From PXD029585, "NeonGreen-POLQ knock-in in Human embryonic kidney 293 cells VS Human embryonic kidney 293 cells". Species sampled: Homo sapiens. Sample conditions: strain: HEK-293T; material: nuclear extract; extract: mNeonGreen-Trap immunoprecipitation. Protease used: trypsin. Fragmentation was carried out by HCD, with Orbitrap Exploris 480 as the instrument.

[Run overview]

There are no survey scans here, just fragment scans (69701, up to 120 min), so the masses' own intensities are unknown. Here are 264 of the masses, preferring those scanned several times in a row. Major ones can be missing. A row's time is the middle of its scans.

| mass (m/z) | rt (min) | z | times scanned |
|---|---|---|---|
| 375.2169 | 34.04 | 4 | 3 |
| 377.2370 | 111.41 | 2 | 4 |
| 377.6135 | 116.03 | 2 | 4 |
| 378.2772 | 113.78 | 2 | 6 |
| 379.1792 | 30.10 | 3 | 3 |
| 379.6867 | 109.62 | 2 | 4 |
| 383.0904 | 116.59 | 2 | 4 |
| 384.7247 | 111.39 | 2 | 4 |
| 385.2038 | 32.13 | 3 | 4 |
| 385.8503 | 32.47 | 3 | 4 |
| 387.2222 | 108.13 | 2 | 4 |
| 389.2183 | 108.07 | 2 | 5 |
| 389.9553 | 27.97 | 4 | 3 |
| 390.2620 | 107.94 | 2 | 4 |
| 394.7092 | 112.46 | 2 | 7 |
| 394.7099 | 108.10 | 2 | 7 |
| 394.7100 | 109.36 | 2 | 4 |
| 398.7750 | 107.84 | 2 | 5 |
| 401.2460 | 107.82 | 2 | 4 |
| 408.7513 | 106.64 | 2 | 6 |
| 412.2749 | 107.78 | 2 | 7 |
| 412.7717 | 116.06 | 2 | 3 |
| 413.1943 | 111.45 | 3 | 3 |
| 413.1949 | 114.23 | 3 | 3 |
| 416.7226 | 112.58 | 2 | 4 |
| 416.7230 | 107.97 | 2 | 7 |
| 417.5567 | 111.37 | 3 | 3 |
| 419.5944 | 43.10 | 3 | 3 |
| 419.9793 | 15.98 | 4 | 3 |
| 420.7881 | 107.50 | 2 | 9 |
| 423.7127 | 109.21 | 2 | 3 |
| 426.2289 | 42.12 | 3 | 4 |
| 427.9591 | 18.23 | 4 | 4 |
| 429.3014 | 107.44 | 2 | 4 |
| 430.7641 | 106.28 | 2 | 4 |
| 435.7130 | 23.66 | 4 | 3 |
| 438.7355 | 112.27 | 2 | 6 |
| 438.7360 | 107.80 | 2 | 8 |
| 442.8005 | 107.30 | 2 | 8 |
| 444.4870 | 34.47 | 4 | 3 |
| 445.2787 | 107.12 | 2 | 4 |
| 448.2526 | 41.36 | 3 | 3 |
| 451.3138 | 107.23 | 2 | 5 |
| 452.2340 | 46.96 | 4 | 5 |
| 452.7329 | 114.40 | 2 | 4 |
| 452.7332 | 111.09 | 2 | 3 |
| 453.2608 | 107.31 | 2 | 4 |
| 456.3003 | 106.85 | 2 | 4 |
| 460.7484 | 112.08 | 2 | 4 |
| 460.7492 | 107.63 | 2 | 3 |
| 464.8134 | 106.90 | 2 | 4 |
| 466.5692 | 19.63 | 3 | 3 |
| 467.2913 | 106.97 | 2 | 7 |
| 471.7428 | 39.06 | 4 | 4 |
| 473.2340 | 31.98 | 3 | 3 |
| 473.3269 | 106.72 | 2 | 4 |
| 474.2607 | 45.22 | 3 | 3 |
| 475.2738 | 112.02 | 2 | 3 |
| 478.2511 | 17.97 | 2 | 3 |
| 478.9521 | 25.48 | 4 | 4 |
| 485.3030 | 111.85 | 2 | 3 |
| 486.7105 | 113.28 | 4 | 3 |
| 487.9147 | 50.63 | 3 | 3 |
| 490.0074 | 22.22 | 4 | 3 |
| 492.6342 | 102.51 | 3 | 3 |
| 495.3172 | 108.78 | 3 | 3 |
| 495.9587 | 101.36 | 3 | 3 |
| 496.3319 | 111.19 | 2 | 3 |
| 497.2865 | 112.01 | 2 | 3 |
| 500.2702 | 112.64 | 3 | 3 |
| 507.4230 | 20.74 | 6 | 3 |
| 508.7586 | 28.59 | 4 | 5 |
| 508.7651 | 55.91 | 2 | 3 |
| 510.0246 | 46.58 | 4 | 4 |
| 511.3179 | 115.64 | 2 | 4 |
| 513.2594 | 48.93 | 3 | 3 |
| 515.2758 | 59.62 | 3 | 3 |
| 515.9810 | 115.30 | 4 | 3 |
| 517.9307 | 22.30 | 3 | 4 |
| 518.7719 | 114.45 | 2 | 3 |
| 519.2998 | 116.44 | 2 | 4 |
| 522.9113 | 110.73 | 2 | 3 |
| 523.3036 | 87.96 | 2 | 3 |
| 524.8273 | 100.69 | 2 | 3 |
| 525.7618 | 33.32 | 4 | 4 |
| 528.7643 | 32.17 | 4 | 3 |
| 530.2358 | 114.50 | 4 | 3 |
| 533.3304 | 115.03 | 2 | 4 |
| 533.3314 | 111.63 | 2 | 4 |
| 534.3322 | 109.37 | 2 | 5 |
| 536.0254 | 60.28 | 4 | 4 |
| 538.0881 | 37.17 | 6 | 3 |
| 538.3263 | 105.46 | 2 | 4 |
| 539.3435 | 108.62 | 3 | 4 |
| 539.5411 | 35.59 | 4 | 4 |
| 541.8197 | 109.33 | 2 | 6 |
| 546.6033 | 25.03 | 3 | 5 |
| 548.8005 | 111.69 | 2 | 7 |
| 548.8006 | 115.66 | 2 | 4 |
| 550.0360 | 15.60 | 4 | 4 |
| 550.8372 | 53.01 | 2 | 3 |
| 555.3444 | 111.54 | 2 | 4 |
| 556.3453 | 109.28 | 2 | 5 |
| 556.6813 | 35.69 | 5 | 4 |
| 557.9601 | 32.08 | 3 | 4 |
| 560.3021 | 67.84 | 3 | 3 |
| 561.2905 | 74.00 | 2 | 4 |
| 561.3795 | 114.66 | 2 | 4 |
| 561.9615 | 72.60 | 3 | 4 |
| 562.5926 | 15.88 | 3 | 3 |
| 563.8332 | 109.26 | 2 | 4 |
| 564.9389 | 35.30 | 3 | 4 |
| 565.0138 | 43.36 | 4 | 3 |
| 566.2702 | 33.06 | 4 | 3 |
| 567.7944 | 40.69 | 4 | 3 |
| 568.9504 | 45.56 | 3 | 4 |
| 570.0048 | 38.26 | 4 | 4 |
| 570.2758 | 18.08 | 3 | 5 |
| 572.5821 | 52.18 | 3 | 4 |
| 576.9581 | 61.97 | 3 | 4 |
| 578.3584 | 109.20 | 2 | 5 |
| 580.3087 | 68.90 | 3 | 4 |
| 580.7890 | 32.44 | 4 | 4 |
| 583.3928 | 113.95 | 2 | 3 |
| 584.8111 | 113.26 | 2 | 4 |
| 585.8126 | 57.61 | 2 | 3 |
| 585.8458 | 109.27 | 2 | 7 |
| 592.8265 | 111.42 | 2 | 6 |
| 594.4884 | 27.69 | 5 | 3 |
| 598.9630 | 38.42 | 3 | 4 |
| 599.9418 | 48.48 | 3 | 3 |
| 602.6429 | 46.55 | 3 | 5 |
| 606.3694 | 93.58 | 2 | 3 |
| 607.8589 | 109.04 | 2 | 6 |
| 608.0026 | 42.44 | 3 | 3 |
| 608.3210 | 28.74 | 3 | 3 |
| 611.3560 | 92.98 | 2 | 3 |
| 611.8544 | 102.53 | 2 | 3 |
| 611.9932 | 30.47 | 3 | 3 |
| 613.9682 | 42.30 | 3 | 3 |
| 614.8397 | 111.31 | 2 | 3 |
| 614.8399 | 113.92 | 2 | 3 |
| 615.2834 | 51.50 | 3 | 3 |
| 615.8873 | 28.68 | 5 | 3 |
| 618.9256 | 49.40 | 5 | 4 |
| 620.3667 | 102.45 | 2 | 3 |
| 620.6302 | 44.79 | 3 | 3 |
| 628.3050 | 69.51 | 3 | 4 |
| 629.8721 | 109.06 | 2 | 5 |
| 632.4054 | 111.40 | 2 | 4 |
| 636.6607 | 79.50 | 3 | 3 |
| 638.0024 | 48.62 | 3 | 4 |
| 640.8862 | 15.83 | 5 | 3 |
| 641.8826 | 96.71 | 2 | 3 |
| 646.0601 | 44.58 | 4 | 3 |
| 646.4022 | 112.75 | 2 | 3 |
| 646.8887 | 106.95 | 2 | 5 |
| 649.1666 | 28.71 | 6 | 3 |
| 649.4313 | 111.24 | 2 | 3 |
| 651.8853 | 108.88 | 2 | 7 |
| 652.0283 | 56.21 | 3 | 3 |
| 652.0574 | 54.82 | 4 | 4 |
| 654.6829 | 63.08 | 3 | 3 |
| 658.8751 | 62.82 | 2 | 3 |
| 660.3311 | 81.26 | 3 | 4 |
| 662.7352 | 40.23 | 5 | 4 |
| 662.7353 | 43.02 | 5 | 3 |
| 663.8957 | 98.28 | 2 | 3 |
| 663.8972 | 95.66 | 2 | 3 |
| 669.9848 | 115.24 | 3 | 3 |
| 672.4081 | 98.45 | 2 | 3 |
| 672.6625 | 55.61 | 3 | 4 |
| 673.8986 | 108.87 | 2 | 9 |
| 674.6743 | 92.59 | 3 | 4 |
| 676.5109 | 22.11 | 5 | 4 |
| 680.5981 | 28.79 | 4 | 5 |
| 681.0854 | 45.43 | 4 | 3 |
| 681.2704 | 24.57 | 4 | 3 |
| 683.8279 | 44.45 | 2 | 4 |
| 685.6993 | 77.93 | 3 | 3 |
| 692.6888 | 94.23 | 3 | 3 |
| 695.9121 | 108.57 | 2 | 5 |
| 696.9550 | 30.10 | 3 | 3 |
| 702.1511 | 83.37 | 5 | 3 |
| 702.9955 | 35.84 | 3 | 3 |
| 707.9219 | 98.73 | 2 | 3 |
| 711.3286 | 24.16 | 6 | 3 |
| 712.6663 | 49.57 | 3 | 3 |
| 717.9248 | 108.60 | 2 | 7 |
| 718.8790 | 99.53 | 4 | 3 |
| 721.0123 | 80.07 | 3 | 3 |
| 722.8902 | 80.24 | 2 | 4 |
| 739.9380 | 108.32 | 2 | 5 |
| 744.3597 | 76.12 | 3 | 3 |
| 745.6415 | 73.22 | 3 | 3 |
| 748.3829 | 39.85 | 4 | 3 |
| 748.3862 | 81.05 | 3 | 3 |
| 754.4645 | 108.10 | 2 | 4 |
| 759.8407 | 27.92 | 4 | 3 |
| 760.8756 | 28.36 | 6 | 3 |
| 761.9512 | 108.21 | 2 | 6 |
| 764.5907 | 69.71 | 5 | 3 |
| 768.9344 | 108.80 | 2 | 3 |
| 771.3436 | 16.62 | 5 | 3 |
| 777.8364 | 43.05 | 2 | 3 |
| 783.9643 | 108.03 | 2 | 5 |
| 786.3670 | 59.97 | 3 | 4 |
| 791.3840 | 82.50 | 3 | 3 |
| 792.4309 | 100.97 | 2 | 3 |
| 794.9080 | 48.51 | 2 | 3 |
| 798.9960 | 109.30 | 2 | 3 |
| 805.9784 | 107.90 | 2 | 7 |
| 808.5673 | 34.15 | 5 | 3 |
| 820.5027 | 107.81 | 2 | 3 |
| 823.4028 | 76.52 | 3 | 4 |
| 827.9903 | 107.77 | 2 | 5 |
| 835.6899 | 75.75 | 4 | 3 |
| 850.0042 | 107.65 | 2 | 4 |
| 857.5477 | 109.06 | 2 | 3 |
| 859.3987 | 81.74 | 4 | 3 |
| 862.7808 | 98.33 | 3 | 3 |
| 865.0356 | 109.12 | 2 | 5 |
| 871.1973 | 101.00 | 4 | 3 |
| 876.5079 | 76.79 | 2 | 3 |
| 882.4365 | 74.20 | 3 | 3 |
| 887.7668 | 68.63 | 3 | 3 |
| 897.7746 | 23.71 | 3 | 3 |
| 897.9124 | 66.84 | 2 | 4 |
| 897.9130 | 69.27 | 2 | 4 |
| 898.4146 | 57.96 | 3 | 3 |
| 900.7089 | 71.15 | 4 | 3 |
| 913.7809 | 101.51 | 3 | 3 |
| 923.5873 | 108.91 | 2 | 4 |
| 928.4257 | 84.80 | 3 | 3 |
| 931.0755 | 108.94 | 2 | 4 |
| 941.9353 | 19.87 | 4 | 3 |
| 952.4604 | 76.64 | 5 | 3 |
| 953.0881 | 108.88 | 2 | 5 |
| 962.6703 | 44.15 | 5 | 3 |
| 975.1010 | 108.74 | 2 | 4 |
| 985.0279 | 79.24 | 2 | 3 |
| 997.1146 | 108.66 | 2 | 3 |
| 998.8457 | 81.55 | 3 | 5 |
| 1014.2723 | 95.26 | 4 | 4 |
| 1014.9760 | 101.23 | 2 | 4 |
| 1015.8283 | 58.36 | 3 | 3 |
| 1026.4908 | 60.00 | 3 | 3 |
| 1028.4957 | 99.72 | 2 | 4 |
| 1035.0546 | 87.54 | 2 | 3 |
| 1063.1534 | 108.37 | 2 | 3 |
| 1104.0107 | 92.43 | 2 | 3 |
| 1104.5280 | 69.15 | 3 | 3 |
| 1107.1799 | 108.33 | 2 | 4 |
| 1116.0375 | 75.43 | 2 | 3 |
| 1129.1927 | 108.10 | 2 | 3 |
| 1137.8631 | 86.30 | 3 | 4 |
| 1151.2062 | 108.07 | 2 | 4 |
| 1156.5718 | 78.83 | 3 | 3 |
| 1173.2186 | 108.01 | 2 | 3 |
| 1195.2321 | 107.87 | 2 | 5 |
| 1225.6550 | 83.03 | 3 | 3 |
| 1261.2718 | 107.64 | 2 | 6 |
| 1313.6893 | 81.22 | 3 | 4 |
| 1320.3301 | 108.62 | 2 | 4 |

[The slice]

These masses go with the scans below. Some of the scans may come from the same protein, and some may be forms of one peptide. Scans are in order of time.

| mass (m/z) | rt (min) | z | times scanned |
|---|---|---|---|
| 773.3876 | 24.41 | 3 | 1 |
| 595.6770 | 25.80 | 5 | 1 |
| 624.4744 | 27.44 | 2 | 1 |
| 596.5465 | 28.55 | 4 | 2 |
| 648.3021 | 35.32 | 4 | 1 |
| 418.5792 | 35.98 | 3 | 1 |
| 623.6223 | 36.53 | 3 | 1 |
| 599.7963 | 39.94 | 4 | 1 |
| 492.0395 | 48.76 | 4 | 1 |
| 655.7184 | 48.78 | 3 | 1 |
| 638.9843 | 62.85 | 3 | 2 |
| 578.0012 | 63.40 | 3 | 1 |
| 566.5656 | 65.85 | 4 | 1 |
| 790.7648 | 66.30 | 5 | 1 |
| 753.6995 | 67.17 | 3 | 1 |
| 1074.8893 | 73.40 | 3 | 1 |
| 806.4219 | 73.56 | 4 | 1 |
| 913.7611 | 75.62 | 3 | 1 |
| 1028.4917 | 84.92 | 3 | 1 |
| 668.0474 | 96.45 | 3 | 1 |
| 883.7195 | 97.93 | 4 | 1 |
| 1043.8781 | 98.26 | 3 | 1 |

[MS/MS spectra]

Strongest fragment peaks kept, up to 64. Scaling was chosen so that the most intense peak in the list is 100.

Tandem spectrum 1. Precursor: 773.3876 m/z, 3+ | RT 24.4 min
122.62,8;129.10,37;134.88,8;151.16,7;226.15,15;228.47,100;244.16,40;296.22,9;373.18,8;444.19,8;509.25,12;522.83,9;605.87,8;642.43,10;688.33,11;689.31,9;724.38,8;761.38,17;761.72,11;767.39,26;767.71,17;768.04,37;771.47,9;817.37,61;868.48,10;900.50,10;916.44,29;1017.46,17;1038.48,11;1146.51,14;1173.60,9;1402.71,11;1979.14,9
Peaks accounted for:
y2 +PK 244.16
y6 642.43
y7 +E 771.47
y8 +E 900.50
y13 1402.71
b3 +RSE 373.18
b6 +VSE 688.33
b7 +E 817.37
b8 +V 916.44
b9^2+ +T 509.25
b10 +E 1146.51
y1-18 129.10
y2-18 226.15
parent-18^3+ 767.39
parent-17^3+ 767.71
parent-17^3+ isotope 768.04
Putative peptide: RSEVSEEVTENGTEEAAKKPK [near certain, 99%]

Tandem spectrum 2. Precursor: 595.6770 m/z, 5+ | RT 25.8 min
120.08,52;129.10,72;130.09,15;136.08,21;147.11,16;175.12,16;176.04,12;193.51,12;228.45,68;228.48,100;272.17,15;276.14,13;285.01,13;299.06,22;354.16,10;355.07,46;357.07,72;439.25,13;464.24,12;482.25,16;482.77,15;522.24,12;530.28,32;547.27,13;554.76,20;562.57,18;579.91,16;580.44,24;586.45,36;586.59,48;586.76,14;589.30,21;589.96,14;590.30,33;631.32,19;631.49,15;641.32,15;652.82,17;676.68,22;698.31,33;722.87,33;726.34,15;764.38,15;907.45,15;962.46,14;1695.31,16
Peaks accounted for:
y1 +K 147.11
y8 962.46
y13^2+ 698.31
b9^2+ 554.76
b11^2+ +PV 652.82
b12^2+ +F 726.34
y1-18 129.10
y1-17 130.09
imm F 120.08
imm Y 136.08
Putative peptide: KHQEVQDQDPVFQGSDSSGYQSDHKK [toss-up, 60%]

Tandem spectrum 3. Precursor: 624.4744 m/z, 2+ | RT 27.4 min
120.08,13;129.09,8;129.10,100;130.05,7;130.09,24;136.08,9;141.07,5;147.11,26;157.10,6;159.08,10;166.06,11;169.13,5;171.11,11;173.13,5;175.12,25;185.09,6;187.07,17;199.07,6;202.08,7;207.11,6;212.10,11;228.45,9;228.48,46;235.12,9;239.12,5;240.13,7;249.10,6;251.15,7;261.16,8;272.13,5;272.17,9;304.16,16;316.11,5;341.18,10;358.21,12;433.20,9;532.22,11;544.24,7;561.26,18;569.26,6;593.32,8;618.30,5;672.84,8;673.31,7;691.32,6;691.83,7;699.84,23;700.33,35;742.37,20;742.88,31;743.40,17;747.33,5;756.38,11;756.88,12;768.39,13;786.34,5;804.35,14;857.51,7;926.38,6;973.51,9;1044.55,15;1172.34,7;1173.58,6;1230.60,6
Peaks accounted for: no assignments
Putative peptide: unidentified

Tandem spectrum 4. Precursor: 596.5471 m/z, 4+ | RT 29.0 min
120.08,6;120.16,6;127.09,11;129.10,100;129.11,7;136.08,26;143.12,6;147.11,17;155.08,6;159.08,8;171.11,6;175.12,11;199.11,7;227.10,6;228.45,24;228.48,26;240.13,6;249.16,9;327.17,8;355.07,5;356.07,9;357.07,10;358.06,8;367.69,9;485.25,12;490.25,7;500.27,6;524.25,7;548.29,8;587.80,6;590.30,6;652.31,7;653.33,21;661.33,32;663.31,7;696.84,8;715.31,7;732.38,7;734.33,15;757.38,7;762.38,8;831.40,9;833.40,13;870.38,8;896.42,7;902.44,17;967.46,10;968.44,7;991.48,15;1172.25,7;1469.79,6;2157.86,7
Peaks accounted for:
y1 +K 147.11
y5 485.25
y7 +PA 653.33
y7^2+ 327.17
y9 +EN 896.42
y10 +A 967.46
y13^2+ +PEK 661.33
y14^2+ +A 696.84
y15^2+ +A 732.38
y22^3+ 757.38
b4 548.29
b5 +D 663.31
b6 +V 762.38
b7 +A 833.40
b9 +SA 991.48
y1-18 129.10
y13-18^2+ 652.31
b8-18 902.44
a2 249.16
internal-AAP 240.13
imm R 129.11
imm Y 136.08
Putative peptide: LYDRDVASAAPEKAENPAGHGSK [near certain, 99%]

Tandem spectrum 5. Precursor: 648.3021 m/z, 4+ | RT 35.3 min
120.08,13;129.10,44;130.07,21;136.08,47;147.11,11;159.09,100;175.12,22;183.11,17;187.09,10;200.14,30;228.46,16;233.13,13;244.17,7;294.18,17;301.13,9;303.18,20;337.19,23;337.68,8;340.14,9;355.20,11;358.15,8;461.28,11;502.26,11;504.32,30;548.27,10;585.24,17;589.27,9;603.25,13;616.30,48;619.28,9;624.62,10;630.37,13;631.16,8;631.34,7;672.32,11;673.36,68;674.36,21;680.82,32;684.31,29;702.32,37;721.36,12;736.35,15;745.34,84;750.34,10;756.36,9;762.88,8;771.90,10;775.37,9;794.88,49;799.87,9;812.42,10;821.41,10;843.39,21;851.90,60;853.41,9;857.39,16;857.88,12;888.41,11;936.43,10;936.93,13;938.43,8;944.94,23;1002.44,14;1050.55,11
Peaks accounted for:
y1 +R 175.12
y2 +Q 303.18
y7 775.37
y8 +Y 938.43
y10^2+ +HR 616.30
y11^2+ +E 680.82
y12^2+ +E 745.34
y13^2+ +V 794.88
y14^2+ +N 851.90
y15^2+ +W 944.94
b3 +GYH 358.15
b6 +GST 603.25
b7 +V 702.32
b8 +W 888.41
b9 +N 1002.44
b16^2+ 936.93
y11-17^2+ 672.32
y12-18^2+ 736.35
y14-17^2+ 843.39
y15-17^2+ 936.43
b3-18 340.14
b6-18 585.24
b7-18 684.31
internal-YH 301.13
imm Y 136.08
imm W 159.09
Putative peptide: GYHGSTVWNVEEHRYGASQEQR [near certain, 99%]

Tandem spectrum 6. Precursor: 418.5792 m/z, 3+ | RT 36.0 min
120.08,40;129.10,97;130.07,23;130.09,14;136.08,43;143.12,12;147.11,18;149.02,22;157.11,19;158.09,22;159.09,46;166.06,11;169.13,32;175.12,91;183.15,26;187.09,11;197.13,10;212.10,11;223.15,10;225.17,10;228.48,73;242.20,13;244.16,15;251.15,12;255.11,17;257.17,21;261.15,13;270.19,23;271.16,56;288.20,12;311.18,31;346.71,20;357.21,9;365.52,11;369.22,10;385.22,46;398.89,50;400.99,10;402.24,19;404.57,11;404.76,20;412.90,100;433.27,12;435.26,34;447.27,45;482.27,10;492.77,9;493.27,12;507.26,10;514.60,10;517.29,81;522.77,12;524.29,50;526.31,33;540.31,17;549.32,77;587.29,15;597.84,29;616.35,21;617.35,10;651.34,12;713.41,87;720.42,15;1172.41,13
Peaks accounted for:
y1 +R 175.12
y4 +VGW 517.29
y5 +V 616.35
y6 +P 713.41
y6^2+ 357.21
y7^2+ +R 435.26
y8^2+ +D 492.77
y9^2+ +L 549.32
b2 +RL 270.19
b3 +D 385.22
b4^2+ +R 271.16
b6^2+ +PV 369.22
b8^2+ +VG 447.27
b9^2+ +W 540.31
y1-18 157.11
y1-17 158.09
b4-17 524.29
b5-17^2+ 311.18
b6-17 720.42
a2 242.20
parent-17^3+ 412.90
internal-PV-28 169.13
internal-PV 197.13
internal-LDRP 482.27
imm W 159.09
Putative peptide: RLDRPVVGWR [near certain, 99%]

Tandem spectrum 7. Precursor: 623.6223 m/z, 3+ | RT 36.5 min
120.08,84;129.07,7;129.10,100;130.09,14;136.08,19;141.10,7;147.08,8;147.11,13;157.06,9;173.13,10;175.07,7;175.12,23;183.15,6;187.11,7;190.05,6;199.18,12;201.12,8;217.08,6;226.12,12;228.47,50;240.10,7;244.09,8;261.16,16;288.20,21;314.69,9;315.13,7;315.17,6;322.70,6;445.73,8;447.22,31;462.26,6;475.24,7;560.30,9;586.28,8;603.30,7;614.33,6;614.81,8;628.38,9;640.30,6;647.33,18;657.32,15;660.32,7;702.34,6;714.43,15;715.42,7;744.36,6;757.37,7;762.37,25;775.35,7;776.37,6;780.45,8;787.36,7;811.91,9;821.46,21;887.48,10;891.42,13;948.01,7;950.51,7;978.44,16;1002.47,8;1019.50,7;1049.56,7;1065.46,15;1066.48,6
Peaks accounted for:
y1 +K 147.11
y2 +N 261.16
y4 +GE 447.22
y5 +L 560.30
y6 +S 647.33
y7 +D 762.37
y10 +SSE 1065.46
b5 586.28
b6 +A 657.32
b8 +FS 891.42
b9 +S 978.44
y1-18 129.10
y1-17 130.09
y6-18^2+ 315.17
y7-18 744.36
b6-17 640.30
b7-17 787.36
a2 187.11
internal-NEA 315.13
imm F 120.08
Putative peptide: VDKNEAFSSEDSLGENK [near certain, 99%]

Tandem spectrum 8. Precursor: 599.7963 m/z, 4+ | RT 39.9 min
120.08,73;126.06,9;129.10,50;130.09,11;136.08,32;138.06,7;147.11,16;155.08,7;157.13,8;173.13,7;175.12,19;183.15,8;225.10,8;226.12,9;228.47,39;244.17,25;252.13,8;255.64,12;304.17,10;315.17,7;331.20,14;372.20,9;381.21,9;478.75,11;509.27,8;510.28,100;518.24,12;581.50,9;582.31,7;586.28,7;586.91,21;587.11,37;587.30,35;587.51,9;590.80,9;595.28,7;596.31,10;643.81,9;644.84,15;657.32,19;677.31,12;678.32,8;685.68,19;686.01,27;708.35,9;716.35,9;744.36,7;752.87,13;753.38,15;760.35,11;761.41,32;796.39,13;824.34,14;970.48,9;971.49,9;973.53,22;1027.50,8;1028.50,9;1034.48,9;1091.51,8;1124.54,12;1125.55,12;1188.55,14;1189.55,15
Peaks accounted for:
y1 +K 147.11
y2 +P 244.17
y3 +S 331.20
y9 973.53
y12^2+ +DSL 644.84
y14^2+ +SE 752.87
y15^2+ +S 796.39
b5 586.28
b6 +A 657.32
y1-18 129.10
y1-17 130.09
y14-17^2+ 744.36
imm F 120.08
y14^2+ isotope 753.38
Putative peptide: VDKNEAFSSEDSLGENKTISPK as its M+1 isotope [very likely, 90%]

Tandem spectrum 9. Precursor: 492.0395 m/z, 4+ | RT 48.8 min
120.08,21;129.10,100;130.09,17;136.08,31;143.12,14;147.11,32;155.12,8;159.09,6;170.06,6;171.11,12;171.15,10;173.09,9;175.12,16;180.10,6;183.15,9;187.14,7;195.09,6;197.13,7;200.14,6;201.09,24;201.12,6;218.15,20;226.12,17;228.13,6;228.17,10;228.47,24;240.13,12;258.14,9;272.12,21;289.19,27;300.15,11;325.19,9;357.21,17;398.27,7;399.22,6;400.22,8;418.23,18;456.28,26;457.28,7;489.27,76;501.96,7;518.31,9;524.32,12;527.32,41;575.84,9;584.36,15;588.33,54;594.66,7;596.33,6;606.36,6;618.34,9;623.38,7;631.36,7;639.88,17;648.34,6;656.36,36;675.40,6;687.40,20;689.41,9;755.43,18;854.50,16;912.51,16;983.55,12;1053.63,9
Peaks accounted for:
y1 +K 147.11
y2 +A 218.15
y3 +A 289.19
y4 +E 418.23
y5 +A 489.27
y6 +V 588.33
y7 +V 687.40
y9 +PQ 912.51
y10 +A 983.55
b2 +KE 258.14
b3 +V 357.21
b4 +V 456.28
b5 +A 527.32
b6 +E 656.36
b7 +V 755.43
b8 +V 854.50
b10 +KA 1053.63
b11^2+ +P 575.84
b12^2+ +Q 639.88
b13^2+ +V 689.41
y1-18 129.10
y1-17 130.09
y2-18 200.14
y2-17 201.12
y4-18 400.22
y8-18^2+ 399.22
b2-18 240.13
b10-18^2+ 518.31
b12-17^2+ 631.36
internal-VA-28 143.12
internal-VA 171.11
internal-AE-28 173.09
internal-AE 201.09
internal-PQ 226.12
internal-QV 228.13
internal-VK 228.17
internal-AEA 272.12
internal-VAE 300.15
internal-PQV 325.19
internal-VVKA 398.27
Putative peptide: KEVVAEVVKAPQVVAEAAK [near certain, 99%]

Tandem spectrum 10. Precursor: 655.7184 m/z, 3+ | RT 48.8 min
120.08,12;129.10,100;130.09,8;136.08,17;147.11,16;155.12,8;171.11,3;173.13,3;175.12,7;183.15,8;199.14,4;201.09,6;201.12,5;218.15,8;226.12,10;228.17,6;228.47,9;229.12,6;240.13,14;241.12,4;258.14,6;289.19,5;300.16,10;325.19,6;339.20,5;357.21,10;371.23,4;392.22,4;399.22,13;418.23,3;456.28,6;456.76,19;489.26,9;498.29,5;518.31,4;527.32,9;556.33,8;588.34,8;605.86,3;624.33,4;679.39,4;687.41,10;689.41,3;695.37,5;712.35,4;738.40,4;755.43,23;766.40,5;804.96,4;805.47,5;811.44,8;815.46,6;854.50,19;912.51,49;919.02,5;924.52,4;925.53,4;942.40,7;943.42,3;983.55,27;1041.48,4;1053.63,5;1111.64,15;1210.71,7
Same neutral mass as scan 9, at another charge and at about the same time. The peaks in common include scan 9's y2, y3, y4, y5, y6, y7, y9 and y10.
Peaks accounted for:
y1 +K 147.11
y2 +A 218.15
y3 +A 289.19
y4 +E 418.23
y5 +A 489.26
y6 +V 588.34
y7 +V 687.41
y8 +Q 815.46
y9 +P 912.51
y9^2+ 456.76
y10 +A 983.55
y11 +K 1111.64
y11^2+ 556.33
y12 +V 1210.71
y12^2+ 605.86
y16^2+ 804.96
y18^2+ +EV 919.02
b2 +KE 258.14
b3 +V 357.21
b4 +V 456.28
b5 +A 527.32
b7 +EV 755.43
b8 +V 854.50
b10 +KA 1053.63
b13^2+ +PQV 689.41
y1-18 129.10
y1-17 130.09
y2-17 201.12
y8-18^2+ 399.22
b2-18 240.13
b2-17 241.12
b3-18 339.20
b7-17 738.40
b10-18^2+ 518.31
internal-VA 171.11
internal-VV 199.14
internal-AE 201.09
internal-PQ 226.12
internal-VK 228.17
internal-EV 229.12
internal-VAE 300.16
internal-PQV 325.19
internal-PQVVAE 624.33
y16^2+ isotope 805.47
Putative peptide: KEVVAEVVKAPQVVAEAAK [near certain, 99%]

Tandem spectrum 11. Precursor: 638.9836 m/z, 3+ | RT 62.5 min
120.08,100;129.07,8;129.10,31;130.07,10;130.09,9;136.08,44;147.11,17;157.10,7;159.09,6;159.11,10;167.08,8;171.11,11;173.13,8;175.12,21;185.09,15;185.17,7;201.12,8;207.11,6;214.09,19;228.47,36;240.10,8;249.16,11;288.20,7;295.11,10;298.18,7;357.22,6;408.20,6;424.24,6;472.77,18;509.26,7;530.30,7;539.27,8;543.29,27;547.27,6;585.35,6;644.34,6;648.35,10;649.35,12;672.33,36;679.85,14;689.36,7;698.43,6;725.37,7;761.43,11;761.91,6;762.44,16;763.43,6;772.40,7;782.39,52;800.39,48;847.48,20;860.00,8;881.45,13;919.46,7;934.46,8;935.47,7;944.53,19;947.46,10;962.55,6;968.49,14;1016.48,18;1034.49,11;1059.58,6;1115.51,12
Peaks accounted for:
y1 +K 147.11
y4 +NFM 539.27
y6 +SV 725.37
y7 +G 782.39
y8 +V 881.45
y9 +S 968.49
b3 +RSL 357.22
b5 +GE 543.29
b6 +E 672.33
b7 +Q 800.39
b8 +F 947.46
b9 +S 1034.49
y1-18 129.10
y1-17 130.09
y3-17 408.20
b9-18 1016.48
a6 644.34
a7 772.40
a8 919.46
internal-VG 157.10
internal-LG 171.11
internal-SL-28 173.13
internal-SL 201.12
imm F 120.08
Putative peptide: RSLGEEQFSVGSVNFMK [near certain, 99%]

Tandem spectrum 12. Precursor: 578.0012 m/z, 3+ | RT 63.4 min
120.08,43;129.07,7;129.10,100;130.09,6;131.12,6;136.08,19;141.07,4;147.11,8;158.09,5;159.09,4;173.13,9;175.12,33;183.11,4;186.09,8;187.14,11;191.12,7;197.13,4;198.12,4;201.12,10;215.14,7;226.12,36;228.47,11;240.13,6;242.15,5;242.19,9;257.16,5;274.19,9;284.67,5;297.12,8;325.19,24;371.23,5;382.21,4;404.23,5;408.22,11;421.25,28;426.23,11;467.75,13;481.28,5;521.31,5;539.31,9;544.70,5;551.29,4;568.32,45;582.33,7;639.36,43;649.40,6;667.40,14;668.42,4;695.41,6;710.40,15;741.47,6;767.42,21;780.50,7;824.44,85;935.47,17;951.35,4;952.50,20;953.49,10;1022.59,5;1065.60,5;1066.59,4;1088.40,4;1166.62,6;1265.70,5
Peaks accounted for:
y1 +R 175.12
y2 +V 274.19
y3 +F 421.25
y4 +F 568.32
y4^2+ 284.67
y5 +A 639.36
y6 +A 710.40
y7 +G 767.42
y8 +G 824.44
y9 +Q 952.50
y11 +TL 1166.62
y12 +V 1265.70
b2 +IK 242.19
b7 780.50
b10 +QGG 1022.59
y1-17 158.09
y2-17 257.16
y3-17 404.23
y4-17 551.29
y9-17 935.47
b6-18 649.40
internal-GA 129.07
internal-VT-28 173.13
internal-VT-18 183.11
internal-QG 186.09
internal-TL-28 187.14
internal-TL-18 197.13
internal-PQ-28 198.12
internal-VT 201.12
internal-TL 215.14
internal-PQ 226.12
internal-LQ 242.15
internal-PQV 325.19
internal-PQVT 426.23
imm F 120.08
Putative peptide: IKPQVTLQGGAAFFVR [near certain, 99%]

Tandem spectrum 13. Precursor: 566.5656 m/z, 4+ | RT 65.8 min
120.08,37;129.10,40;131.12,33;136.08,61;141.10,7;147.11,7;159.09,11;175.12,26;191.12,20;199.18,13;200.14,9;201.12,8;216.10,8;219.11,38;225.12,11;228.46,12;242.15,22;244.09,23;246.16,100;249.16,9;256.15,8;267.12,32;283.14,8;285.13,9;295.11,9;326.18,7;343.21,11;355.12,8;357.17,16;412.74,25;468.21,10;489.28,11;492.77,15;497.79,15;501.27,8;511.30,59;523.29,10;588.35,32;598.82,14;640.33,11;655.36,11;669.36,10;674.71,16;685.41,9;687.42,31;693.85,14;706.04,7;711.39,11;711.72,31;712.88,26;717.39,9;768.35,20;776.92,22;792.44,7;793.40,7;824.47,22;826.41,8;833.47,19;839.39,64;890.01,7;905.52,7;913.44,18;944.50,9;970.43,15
Peaks accounted for:
y1 +R 175.12
y2 +A 246.16
y4 +KD 489.28
y5 +V 588.35
y6 +V 687.42
y7 +H 824.47
y7^2+ 412.74
y9^2+ +GI 497.79
y11^2+ +SD 598.82
y12^2+ +L 655.36
y13^2+ +D 712.88
y14^2+ +K 776.92
y15^2+ +L 833.47
y16^2+ +I 890.01
y18^3+ +NE 674.71
y19^3+ +Q 717.39
b2 +LQ 242.15
b2-17 225.12
b4-17 468.21
b13-18^2+ 711.39
internal-NEI 357.17
Putative peptide: LQNEILKDLSDGIHVVKDAR [near certain, 99%]

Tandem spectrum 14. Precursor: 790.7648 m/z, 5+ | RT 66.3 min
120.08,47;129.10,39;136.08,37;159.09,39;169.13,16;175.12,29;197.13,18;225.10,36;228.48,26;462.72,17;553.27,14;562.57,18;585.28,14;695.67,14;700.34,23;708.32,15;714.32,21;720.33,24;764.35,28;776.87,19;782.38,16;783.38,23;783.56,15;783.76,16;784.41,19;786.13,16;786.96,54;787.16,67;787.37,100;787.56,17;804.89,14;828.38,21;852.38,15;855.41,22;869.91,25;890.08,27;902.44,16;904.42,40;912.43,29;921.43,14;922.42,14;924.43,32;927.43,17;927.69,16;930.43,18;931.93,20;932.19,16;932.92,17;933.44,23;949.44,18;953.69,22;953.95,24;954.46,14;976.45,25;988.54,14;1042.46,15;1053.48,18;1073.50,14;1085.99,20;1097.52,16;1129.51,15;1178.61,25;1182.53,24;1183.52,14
Peaks accounted for:
y1 +R 175.12
y6 782.38
y11^2+ 720.33
y12^2+ +L 776.87
y13^2+ +W 869.91
b15^3+ 562.57
b17^2+ +VL 949.44
b19^2+ +DA 1042.46
b24^3+ 930.43
y6-18 764.35
b11-18 1183.52
b13-18^2+ 708.32
parent-18^5+ 787.16
parent-17^5+ 787.37
imm Y 136.08
imm W 159.09
parent-17^5+ isotope 787.56
Putative peptide: SGVMSEKDHMVTMHDVLDAQWLYDNHKDESYLR [very likely, 90%]

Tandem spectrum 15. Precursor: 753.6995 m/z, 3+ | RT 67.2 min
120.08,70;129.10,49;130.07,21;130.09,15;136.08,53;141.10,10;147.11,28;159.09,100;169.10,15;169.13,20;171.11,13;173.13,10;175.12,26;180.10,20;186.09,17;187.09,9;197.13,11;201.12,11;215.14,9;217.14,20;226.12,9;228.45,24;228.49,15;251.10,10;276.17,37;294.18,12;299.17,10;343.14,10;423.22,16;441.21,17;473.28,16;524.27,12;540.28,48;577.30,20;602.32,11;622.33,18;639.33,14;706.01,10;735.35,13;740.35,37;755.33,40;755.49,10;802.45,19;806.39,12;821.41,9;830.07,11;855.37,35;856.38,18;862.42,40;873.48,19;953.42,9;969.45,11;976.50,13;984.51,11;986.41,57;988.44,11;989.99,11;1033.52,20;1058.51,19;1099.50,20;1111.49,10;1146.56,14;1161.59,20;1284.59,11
Peaks accounted for:
y1 +R 175.12
y5 473.28
y6 +E 602.32
y8 +SL 802.45
y9 +A 873.48
b7 735.35
b9 +MS 953.42
b11 +SA 1111.49
y10-17 984.51
imm F 120.08
Putative peptide: SGPHDQIMSSAFQASLEGGLAR [very likely, 90%]

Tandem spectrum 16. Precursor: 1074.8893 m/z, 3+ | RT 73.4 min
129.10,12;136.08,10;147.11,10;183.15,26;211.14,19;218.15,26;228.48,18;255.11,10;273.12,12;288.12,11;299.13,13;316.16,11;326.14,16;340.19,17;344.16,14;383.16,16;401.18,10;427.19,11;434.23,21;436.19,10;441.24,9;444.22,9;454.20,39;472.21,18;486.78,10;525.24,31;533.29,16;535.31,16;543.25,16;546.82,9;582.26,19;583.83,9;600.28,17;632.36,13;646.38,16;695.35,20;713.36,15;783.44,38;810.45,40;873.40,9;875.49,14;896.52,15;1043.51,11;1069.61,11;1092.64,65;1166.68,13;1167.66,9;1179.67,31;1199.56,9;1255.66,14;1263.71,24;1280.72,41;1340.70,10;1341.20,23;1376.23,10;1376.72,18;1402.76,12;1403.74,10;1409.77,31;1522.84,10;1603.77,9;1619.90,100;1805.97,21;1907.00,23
Peaks accounted for:
y1 +K 147.11
y2 +A 218.15
y4 +TD 434.23
y5 +V 533.29
y6 +L 646.38
y7 +H 783.44
y8 +I 896.52
y10 +PV 1092.64
y10^2+ 546.82
y11 +S 1179.67
y12 +T 1280.72
y13 +E 1409.77
y14 +I 1522.84
y15 +P 1619.90
y15^2+ 810.45
y17 +GE 1805.97
y18 +T 1907.00
y25^2+ 1255.66
y27^2+ +GL 1340.70
y28^2+ +A 1376.23
b4 273.12
b5 +A 344.16
b6 +G 401.18
b7 +A 472.21
b8 +A 543.25
b9 +G 600.28
b10 +L 713.36
b14 1043.51
b20 1603.77
y1-18 129.10
b4-18 255.11
b5-18 326.14
b6-18 383.16
b7-18 454.20
b8-18 525.24
b9-18 582.26
b10-18 695.35
b16-18 1199.56
a5 316.16
a7 444.22
internal-PI-28 183.15
internal-PI 211.14
internal-TGE 288.12
internal-EPI 340.19
y27^2+ isotope 1341.20
y28^2+ isotope 1376.72
Putative peptide: AGSGAGAAGLGTATSSVTGEPIETSPVIHLVTDAK [near certain, 99%]

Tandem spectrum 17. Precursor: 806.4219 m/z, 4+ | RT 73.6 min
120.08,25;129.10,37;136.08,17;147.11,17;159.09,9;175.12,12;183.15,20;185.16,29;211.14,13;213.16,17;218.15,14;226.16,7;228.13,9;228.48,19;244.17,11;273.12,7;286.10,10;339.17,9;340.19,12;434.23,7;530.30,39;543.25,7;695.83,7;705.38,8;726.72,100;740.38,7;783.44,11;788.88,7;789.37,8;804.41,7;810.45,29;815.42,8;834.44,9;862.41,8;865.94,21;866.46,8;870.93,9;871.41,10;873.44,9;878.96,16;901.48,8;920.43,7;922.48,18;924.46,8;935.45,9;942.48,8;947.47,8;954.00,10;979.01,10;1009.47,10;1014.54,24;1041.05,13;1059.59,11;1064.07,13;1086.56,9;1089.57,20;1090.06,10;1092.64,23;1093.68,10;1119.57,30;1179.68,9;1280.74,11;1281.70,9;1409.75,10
Same neutral mass as scan 16, in a different charge state and at about the same time. The peaks in common include that scan's y2, y4, y7, y10, y11, y12, y13 and y15^2+.
Peaks accounted for:
y1 +K 147.11
y2 +A 218.15
y4 +TD 434.23
y7 +HLV 783.44
y10 +PVI 1092.64
y11 +S 1179.68
y12 +T 1280.74
y13 +E 1409.75
y13^2+ 705.38
y15^2+ +PI 810.45
y18^2+ +TGE 954.00
b4 273.12
b8 543.25
b12 871.41
b13 +A 942.48
y1-18 129.10
y16-17^2+ 866.46
b13-18 924.46
internal-GLG 228.13
internal-EPI 340.19
Putative peptide: AGSGAGAAGLGTATSSVTGEPIETSPVIHLVTDAK [very likely, 90%]

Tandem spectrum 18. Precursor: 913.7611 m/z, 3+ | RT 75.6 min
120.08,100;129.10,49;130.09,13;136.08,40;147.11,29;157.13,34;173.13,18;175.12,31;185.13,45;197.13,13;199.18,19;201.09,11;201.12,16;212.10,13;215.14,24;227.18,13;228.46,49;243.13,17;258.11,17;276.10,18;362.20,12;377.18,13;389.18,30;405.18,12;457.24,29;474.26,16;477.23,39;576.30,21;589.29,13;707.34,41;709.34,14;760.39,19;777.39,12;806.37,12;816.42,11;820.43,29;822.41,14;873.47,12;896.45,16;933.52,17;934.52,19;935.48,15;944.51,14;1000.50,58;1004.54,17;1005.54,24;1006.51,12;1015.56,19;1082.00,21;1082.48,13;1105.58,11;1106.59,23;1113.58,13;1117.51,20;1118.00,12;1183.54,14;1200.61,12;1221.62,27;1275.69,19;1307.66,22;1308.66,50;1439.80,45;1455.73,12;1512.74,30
Peaks accounted for:
y1 +K 147.11
y4 +AQQ 474.26
y5 +D 589.29
y7 +NL 816.42
y8^2+ +P 457.24
y9 +S 1000.50
y10 +L 1113.58
y11 +S 1200.61
b2 +EI 243.13
y1-18 129.10
y1-17 130.09
y8-17 896.45
a2 215.14
a3 362.20
imm F 120.08
Putative peptide: EIFTGEEGPESSEFSLSPNLDAQQK [very likely, 90%]

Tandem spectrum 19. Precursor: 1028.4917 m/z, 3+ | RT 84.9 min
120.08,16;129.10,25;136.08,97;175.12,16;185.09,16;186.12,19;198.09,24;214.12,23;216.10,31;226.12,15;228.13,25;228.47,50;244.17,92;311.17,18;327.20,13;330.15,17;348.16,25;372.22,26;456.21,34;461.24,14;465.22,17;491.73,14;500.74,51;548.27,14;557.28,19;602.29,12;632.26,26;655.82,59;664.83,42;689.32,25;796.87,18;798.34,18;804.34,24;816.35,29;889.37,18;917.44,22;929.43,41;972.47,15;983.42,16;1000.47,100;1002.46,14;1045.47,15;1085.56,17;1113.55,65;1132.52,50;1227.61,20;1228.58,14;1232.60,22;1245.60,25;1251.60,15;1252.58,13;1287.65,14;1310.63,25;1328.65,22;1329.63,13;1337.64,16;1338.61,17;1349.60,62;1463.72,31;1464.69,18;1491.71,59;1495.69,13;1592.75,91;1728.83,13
Peaks accounted for:
y2 +PK 244.17
y5 +WGD 602.29
y6 +S 689.32
y7 +D 804.34
y8 +L 917.44
y10 +SQ 1132.52
y11 +L 1245.60
y13 +SY 1495.69
y14 +P 1592.75
y14^2+ 796.87
b6 632.26
b8 +PS 816.35
b9 +L 929.43
b9^2+ 465.22
b10 +A 1000.47
b10^2+ 500.74
b11 +L 1113.55
b11^2+ 557.28
b12 +N 1227.61
b13 +T 1328.65
b13^2+ 664.83
b14 +Y 1491.71
y1-18 129.10
y11-17 1228.58
b8-18 798.34
b9-18^2+ 456.21
b10-18^2+ 491.73
b11-18^2+ 548.27
b13-18 1310.63
b13-18^2+ 655.82
a11 1085.56
a14 1463.72
internal-SP 185.09
internal-NT-18 198.09
internal-NT 216.10
internal-LN 228.13
internal-YPS-18 330.15
internal-YPS 348.16
internal-PSYL 461.24
imm Y 136.08
Putative peptide: RDEGSSPSLALNTYPSYLSQLDSWGDPK [near certain, 99%]

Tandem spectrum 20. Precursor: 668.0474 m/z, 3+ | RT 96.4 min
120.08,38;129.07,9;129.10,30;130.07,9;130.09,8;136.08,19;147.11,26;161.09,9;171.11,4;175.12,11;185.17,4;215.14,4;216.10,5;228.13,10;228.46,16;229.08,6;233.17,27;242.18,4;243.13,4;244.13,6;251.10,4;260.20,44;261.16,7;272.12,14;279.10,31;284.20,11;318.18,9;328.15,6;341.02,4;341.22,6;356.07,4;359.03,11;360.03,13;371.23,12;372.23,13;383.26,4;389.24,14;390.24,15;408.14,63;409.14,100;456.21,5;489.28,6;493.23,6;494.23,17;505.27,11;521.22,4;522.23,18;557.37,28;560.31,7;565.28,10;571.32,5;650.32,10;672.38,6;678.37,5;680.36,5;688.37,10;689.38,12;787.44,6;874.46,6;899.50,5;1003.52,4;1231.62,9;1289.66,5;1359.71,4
Peaks accounted for:
y1 +K 147.11
y2 +L 260.20
y5 +PSI 557.37
y8 +AMD 874.46
y9 +E 1003.52
y11 +DI 1231.62
y12 +K 1359.71
y12^2+ 680.36
b2 +LF 261.16
b3 +G 318.18
y1-18 129.10
y1-17 130.09
y2-18 242.18
a2 233.17
internal-GLL 284.20
internal-GLLV 383.26
imm F 120.08
Putative peptide: LFGLLVKDIEAMDPSILK [near certain, 99%]

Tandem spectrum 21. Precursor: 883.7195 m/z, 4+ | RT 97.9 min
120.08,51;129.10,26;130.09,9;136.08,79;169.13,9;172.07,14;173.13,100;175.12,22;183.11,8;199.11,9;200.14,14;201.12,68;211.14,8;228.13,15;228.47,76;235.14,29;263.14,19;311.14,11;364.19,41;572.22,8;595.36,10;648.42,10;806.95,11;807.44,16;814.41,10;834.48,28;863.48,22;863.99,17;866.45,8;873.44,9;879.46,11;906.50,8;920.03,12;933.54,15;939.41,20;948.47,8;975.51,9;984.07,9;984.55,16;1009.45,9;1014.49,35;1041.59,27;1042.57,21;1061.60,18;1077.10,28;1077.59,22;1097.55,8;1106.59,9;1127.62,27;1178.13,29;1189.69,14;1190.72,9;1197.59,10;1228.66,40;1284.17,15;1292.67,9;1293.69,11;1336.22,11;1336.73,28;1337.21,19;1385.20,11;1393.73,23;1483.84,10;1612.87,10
Peaks accounted for:
y1 +R 175.12
y5 648.42
y7 +GE 834.48
y8 +V 933.54
y9 +Q 1061.60
y10 +K 1189.69
y10^2+ 595.36
y12 +FF 1483.84
y13 +E 1612.87
y13^2+ 806.95
y14^2+ +L 863.48
y15^2+ +L 920.03
y16^2+ +Q 984.07
y17^2+ +D 1041.59
y18^2+ +A 1077.10
y19^2+ +T 1127.62
y20^2+ +T 1178.13
y21^2+ +T 1228.66
y22^2+ +Q 1292.67
y23^2+ +S 1336.22
b2 +TV 201.12
b3 +Y 364.19
b9 948.47
y22-17^2+ 1284.17
b2-18 183.11
a2 173.13
parent-17^4+ 879.46
internal-GN 172.07
internal-NL-28 200.14
internal-NL 228.13
internal-VY-28 235.14
internal-VY 263.14
imm F 120.08
imm Y 136.08
y13^2+ isotope 807.44
y23^2+ isotope 1336.73
Putative peptide: TVYVGNLNSQTTTADQLLEFFKQVGEVKFVR [near certain, 99%]

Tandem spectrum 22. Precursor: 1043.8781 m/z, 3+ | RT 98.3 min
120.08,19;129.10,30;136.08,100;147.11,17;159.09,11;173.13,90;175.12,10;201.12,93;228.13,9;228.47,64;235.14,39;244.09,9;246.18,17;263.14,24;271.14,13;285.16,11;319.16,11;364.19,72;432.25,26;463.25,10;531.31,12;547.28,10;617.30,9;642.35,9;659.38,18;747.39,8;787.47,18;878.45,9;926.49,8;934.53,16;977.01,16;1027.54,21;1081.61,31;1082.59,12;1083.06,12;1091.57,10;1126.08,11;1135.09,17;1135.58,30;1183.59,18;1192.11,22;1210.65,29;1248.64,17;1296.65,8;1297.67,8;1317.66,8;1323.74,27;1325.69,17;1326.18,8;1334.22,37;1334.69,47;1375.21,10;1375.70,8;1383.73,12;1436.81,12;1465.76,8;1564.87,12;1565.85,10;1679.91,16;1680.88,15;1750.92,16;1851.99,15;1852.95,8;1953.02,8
Compared with scan 21, this peptide measures about 402.24 Da lighter. The peaks in common include that scan's b2 and b3. Shifted by that mass: that scan's y5 to 246.18 (y2 here), y7 to 432.25 (y4 here), y8 to 531.31 (y5 here), y9 to 659.38 (y6 here), y10 to 787.47 (y7 here).
Peaks accounted for:
y1 +K 147.11
y2 +V 246.18
y4 +GE 432.25
y5 +V 531.31
y6 +Q 659.38
y7 +K 787.47
y8 +F 934.53
y9 +F 1081.61
y10 +E 1210.65
y11 +L 1323.74
y12 +L 1436.81
y13 +Q 1564.87
y14 +D 1679.91
y15 +A 1750.92
y16 +T 1851.99
y16^2+ 926.49
y17 +T 1953.02
y17^2+ 977.01
y18^2+ +T 1027.54
y19^2+ +Q 1091.57
y20^2+ +S 1135.09
y21^2+ +N 1192.11
y22^2+ +L 1248.64
y25^2+ +VGN 1383.73
b2 +TV 201.12
b3 +Y 364.19
b4 +V 463.25
y1-18 129.10
y6-17 642.35
y19-17^2+ 1083.06
y20-18^2+ 1126.08
y21-17^2+ 1183.59
y23-18^2+ 1296.65
y24-17^2+ 1325.69
y25-17^2+ 1375.21
b6-17 617.30
a2 173.13
internal-NL 228.13
internal-VY-28 235.14
internal-DQ 244.09
internal-VY 263.14
internal-VGN 271.14
internal-GNL 285.16
imm F 120.08
imm Y 136.08
Putative peptide: TVYVGNLNSQTTTADQLLEFFKQVGEVK [near certain, 99%]

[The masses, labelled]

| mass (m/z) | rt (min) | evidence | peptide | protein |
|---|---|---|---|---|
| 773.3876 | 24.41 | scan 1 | RSEVSEEVTENGTEEAAKKPK | POLR1F |
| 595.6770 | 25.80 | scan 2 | KHQEVQDQDPVFQGSDSSGYQSDHKK (uncertain) | POLR1F, if the peptide is right |
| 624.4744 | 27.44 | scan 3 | unknown | - |
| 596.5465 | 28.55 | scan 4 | LYDRDVASAAPEKAENPAGHGSK | POLDIP2 |
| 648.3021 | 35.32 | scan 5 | GYHGSTVWNVEEHRYGASQEQR | POMT1 |
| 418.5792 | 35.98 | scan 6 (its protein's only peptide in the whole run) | RLDRPVVGWR | DHRS13 (rests on one peptide) |
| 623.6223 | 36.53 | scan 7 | VDKNEAFSSEDSLGENK | ESCO2 |
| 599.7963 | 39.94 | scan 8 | VDKNEAFSSEDSLGENKTISPK as its M+1 isotope | ESCO2 |
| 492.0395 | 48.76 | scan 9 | KEVVAEVVKAPQVVAEAAK | DKC1 |
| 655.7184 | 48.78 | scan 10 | KEVVAEVVKAPQVVAEAAK | DKC1 |
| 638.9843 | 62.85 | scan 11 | RSLGEEQFSVGSVNFMK | ESCO2 |
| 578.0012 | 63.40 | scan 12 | IKPQVTLQGGAAFFVR | ESCO2 |
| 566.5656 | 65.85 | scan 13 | LQNEILKDLSDGIHVVKDAR | CKAP4 |
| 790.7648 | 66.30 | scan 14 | SGVMSEKDHMVTMHDVLDAQWLYDNHKDESYLR | DKC1 |
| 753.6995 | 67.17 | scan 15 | SGPHDQIMSSAFQASLEGGLAR | POMT1 |
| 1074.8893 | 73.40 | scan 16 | AGSGAGAAGLGTATSSVTGEPIETSPVIHLVTDAK | E4F1 |
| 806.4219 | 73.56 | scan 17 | AGSGAGAAGLGTATSSVTGEPIETSPVIHLVTDAK | E4F1 |
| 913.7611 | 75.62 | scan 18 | EIFTGEEGPESSEFSLSPNLDAQQK | ZNF391 |
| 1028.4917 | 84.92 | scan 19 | RDEGSSPSLALNTYPSYLSQLDSWGDPK | HOXC10 |
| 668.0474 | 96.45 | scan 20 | LFGLLVKDIEAMDPSILK | NSF |
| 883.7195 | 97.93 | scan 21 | TVYVGNLNSQTTTADQLLEFFKQVGEVKFVR | SREK1 |
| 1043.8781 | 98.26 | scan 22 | TVYVGNLNSQTTTADQLLEFFKQVGEVK | SREK1 |

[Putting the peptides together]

- Scans 5 and 15: 2 peptides of Protein O-mannosyl-transferase 1 (POMT1, Q9Y6A1). These scans cover residues 291-312 and 501-522 of its 747 residues.
- Scans 7, 8, 11 and 12: 4 peptides of N-acetyltransferase ESCO2 (ESCO2, Q56NI9). These scans cover residues 199-214, 301-322 and 338-354 of its 601 residues.
- Scans 9, 10 and 14: 2 peptides of H/ACA ribonucleoprotein complex subunit DKC1 (DKC1, O60832). These scans cover residues 251-283 and 425-443 of its 514 residues.
- Scans 21 and 22: 2 peptides of Splicing regulatory glutamine/lysine-rich protein 1 (SREK1, Q8WXA9). These scans cover residues 67-97 of its 508 residues.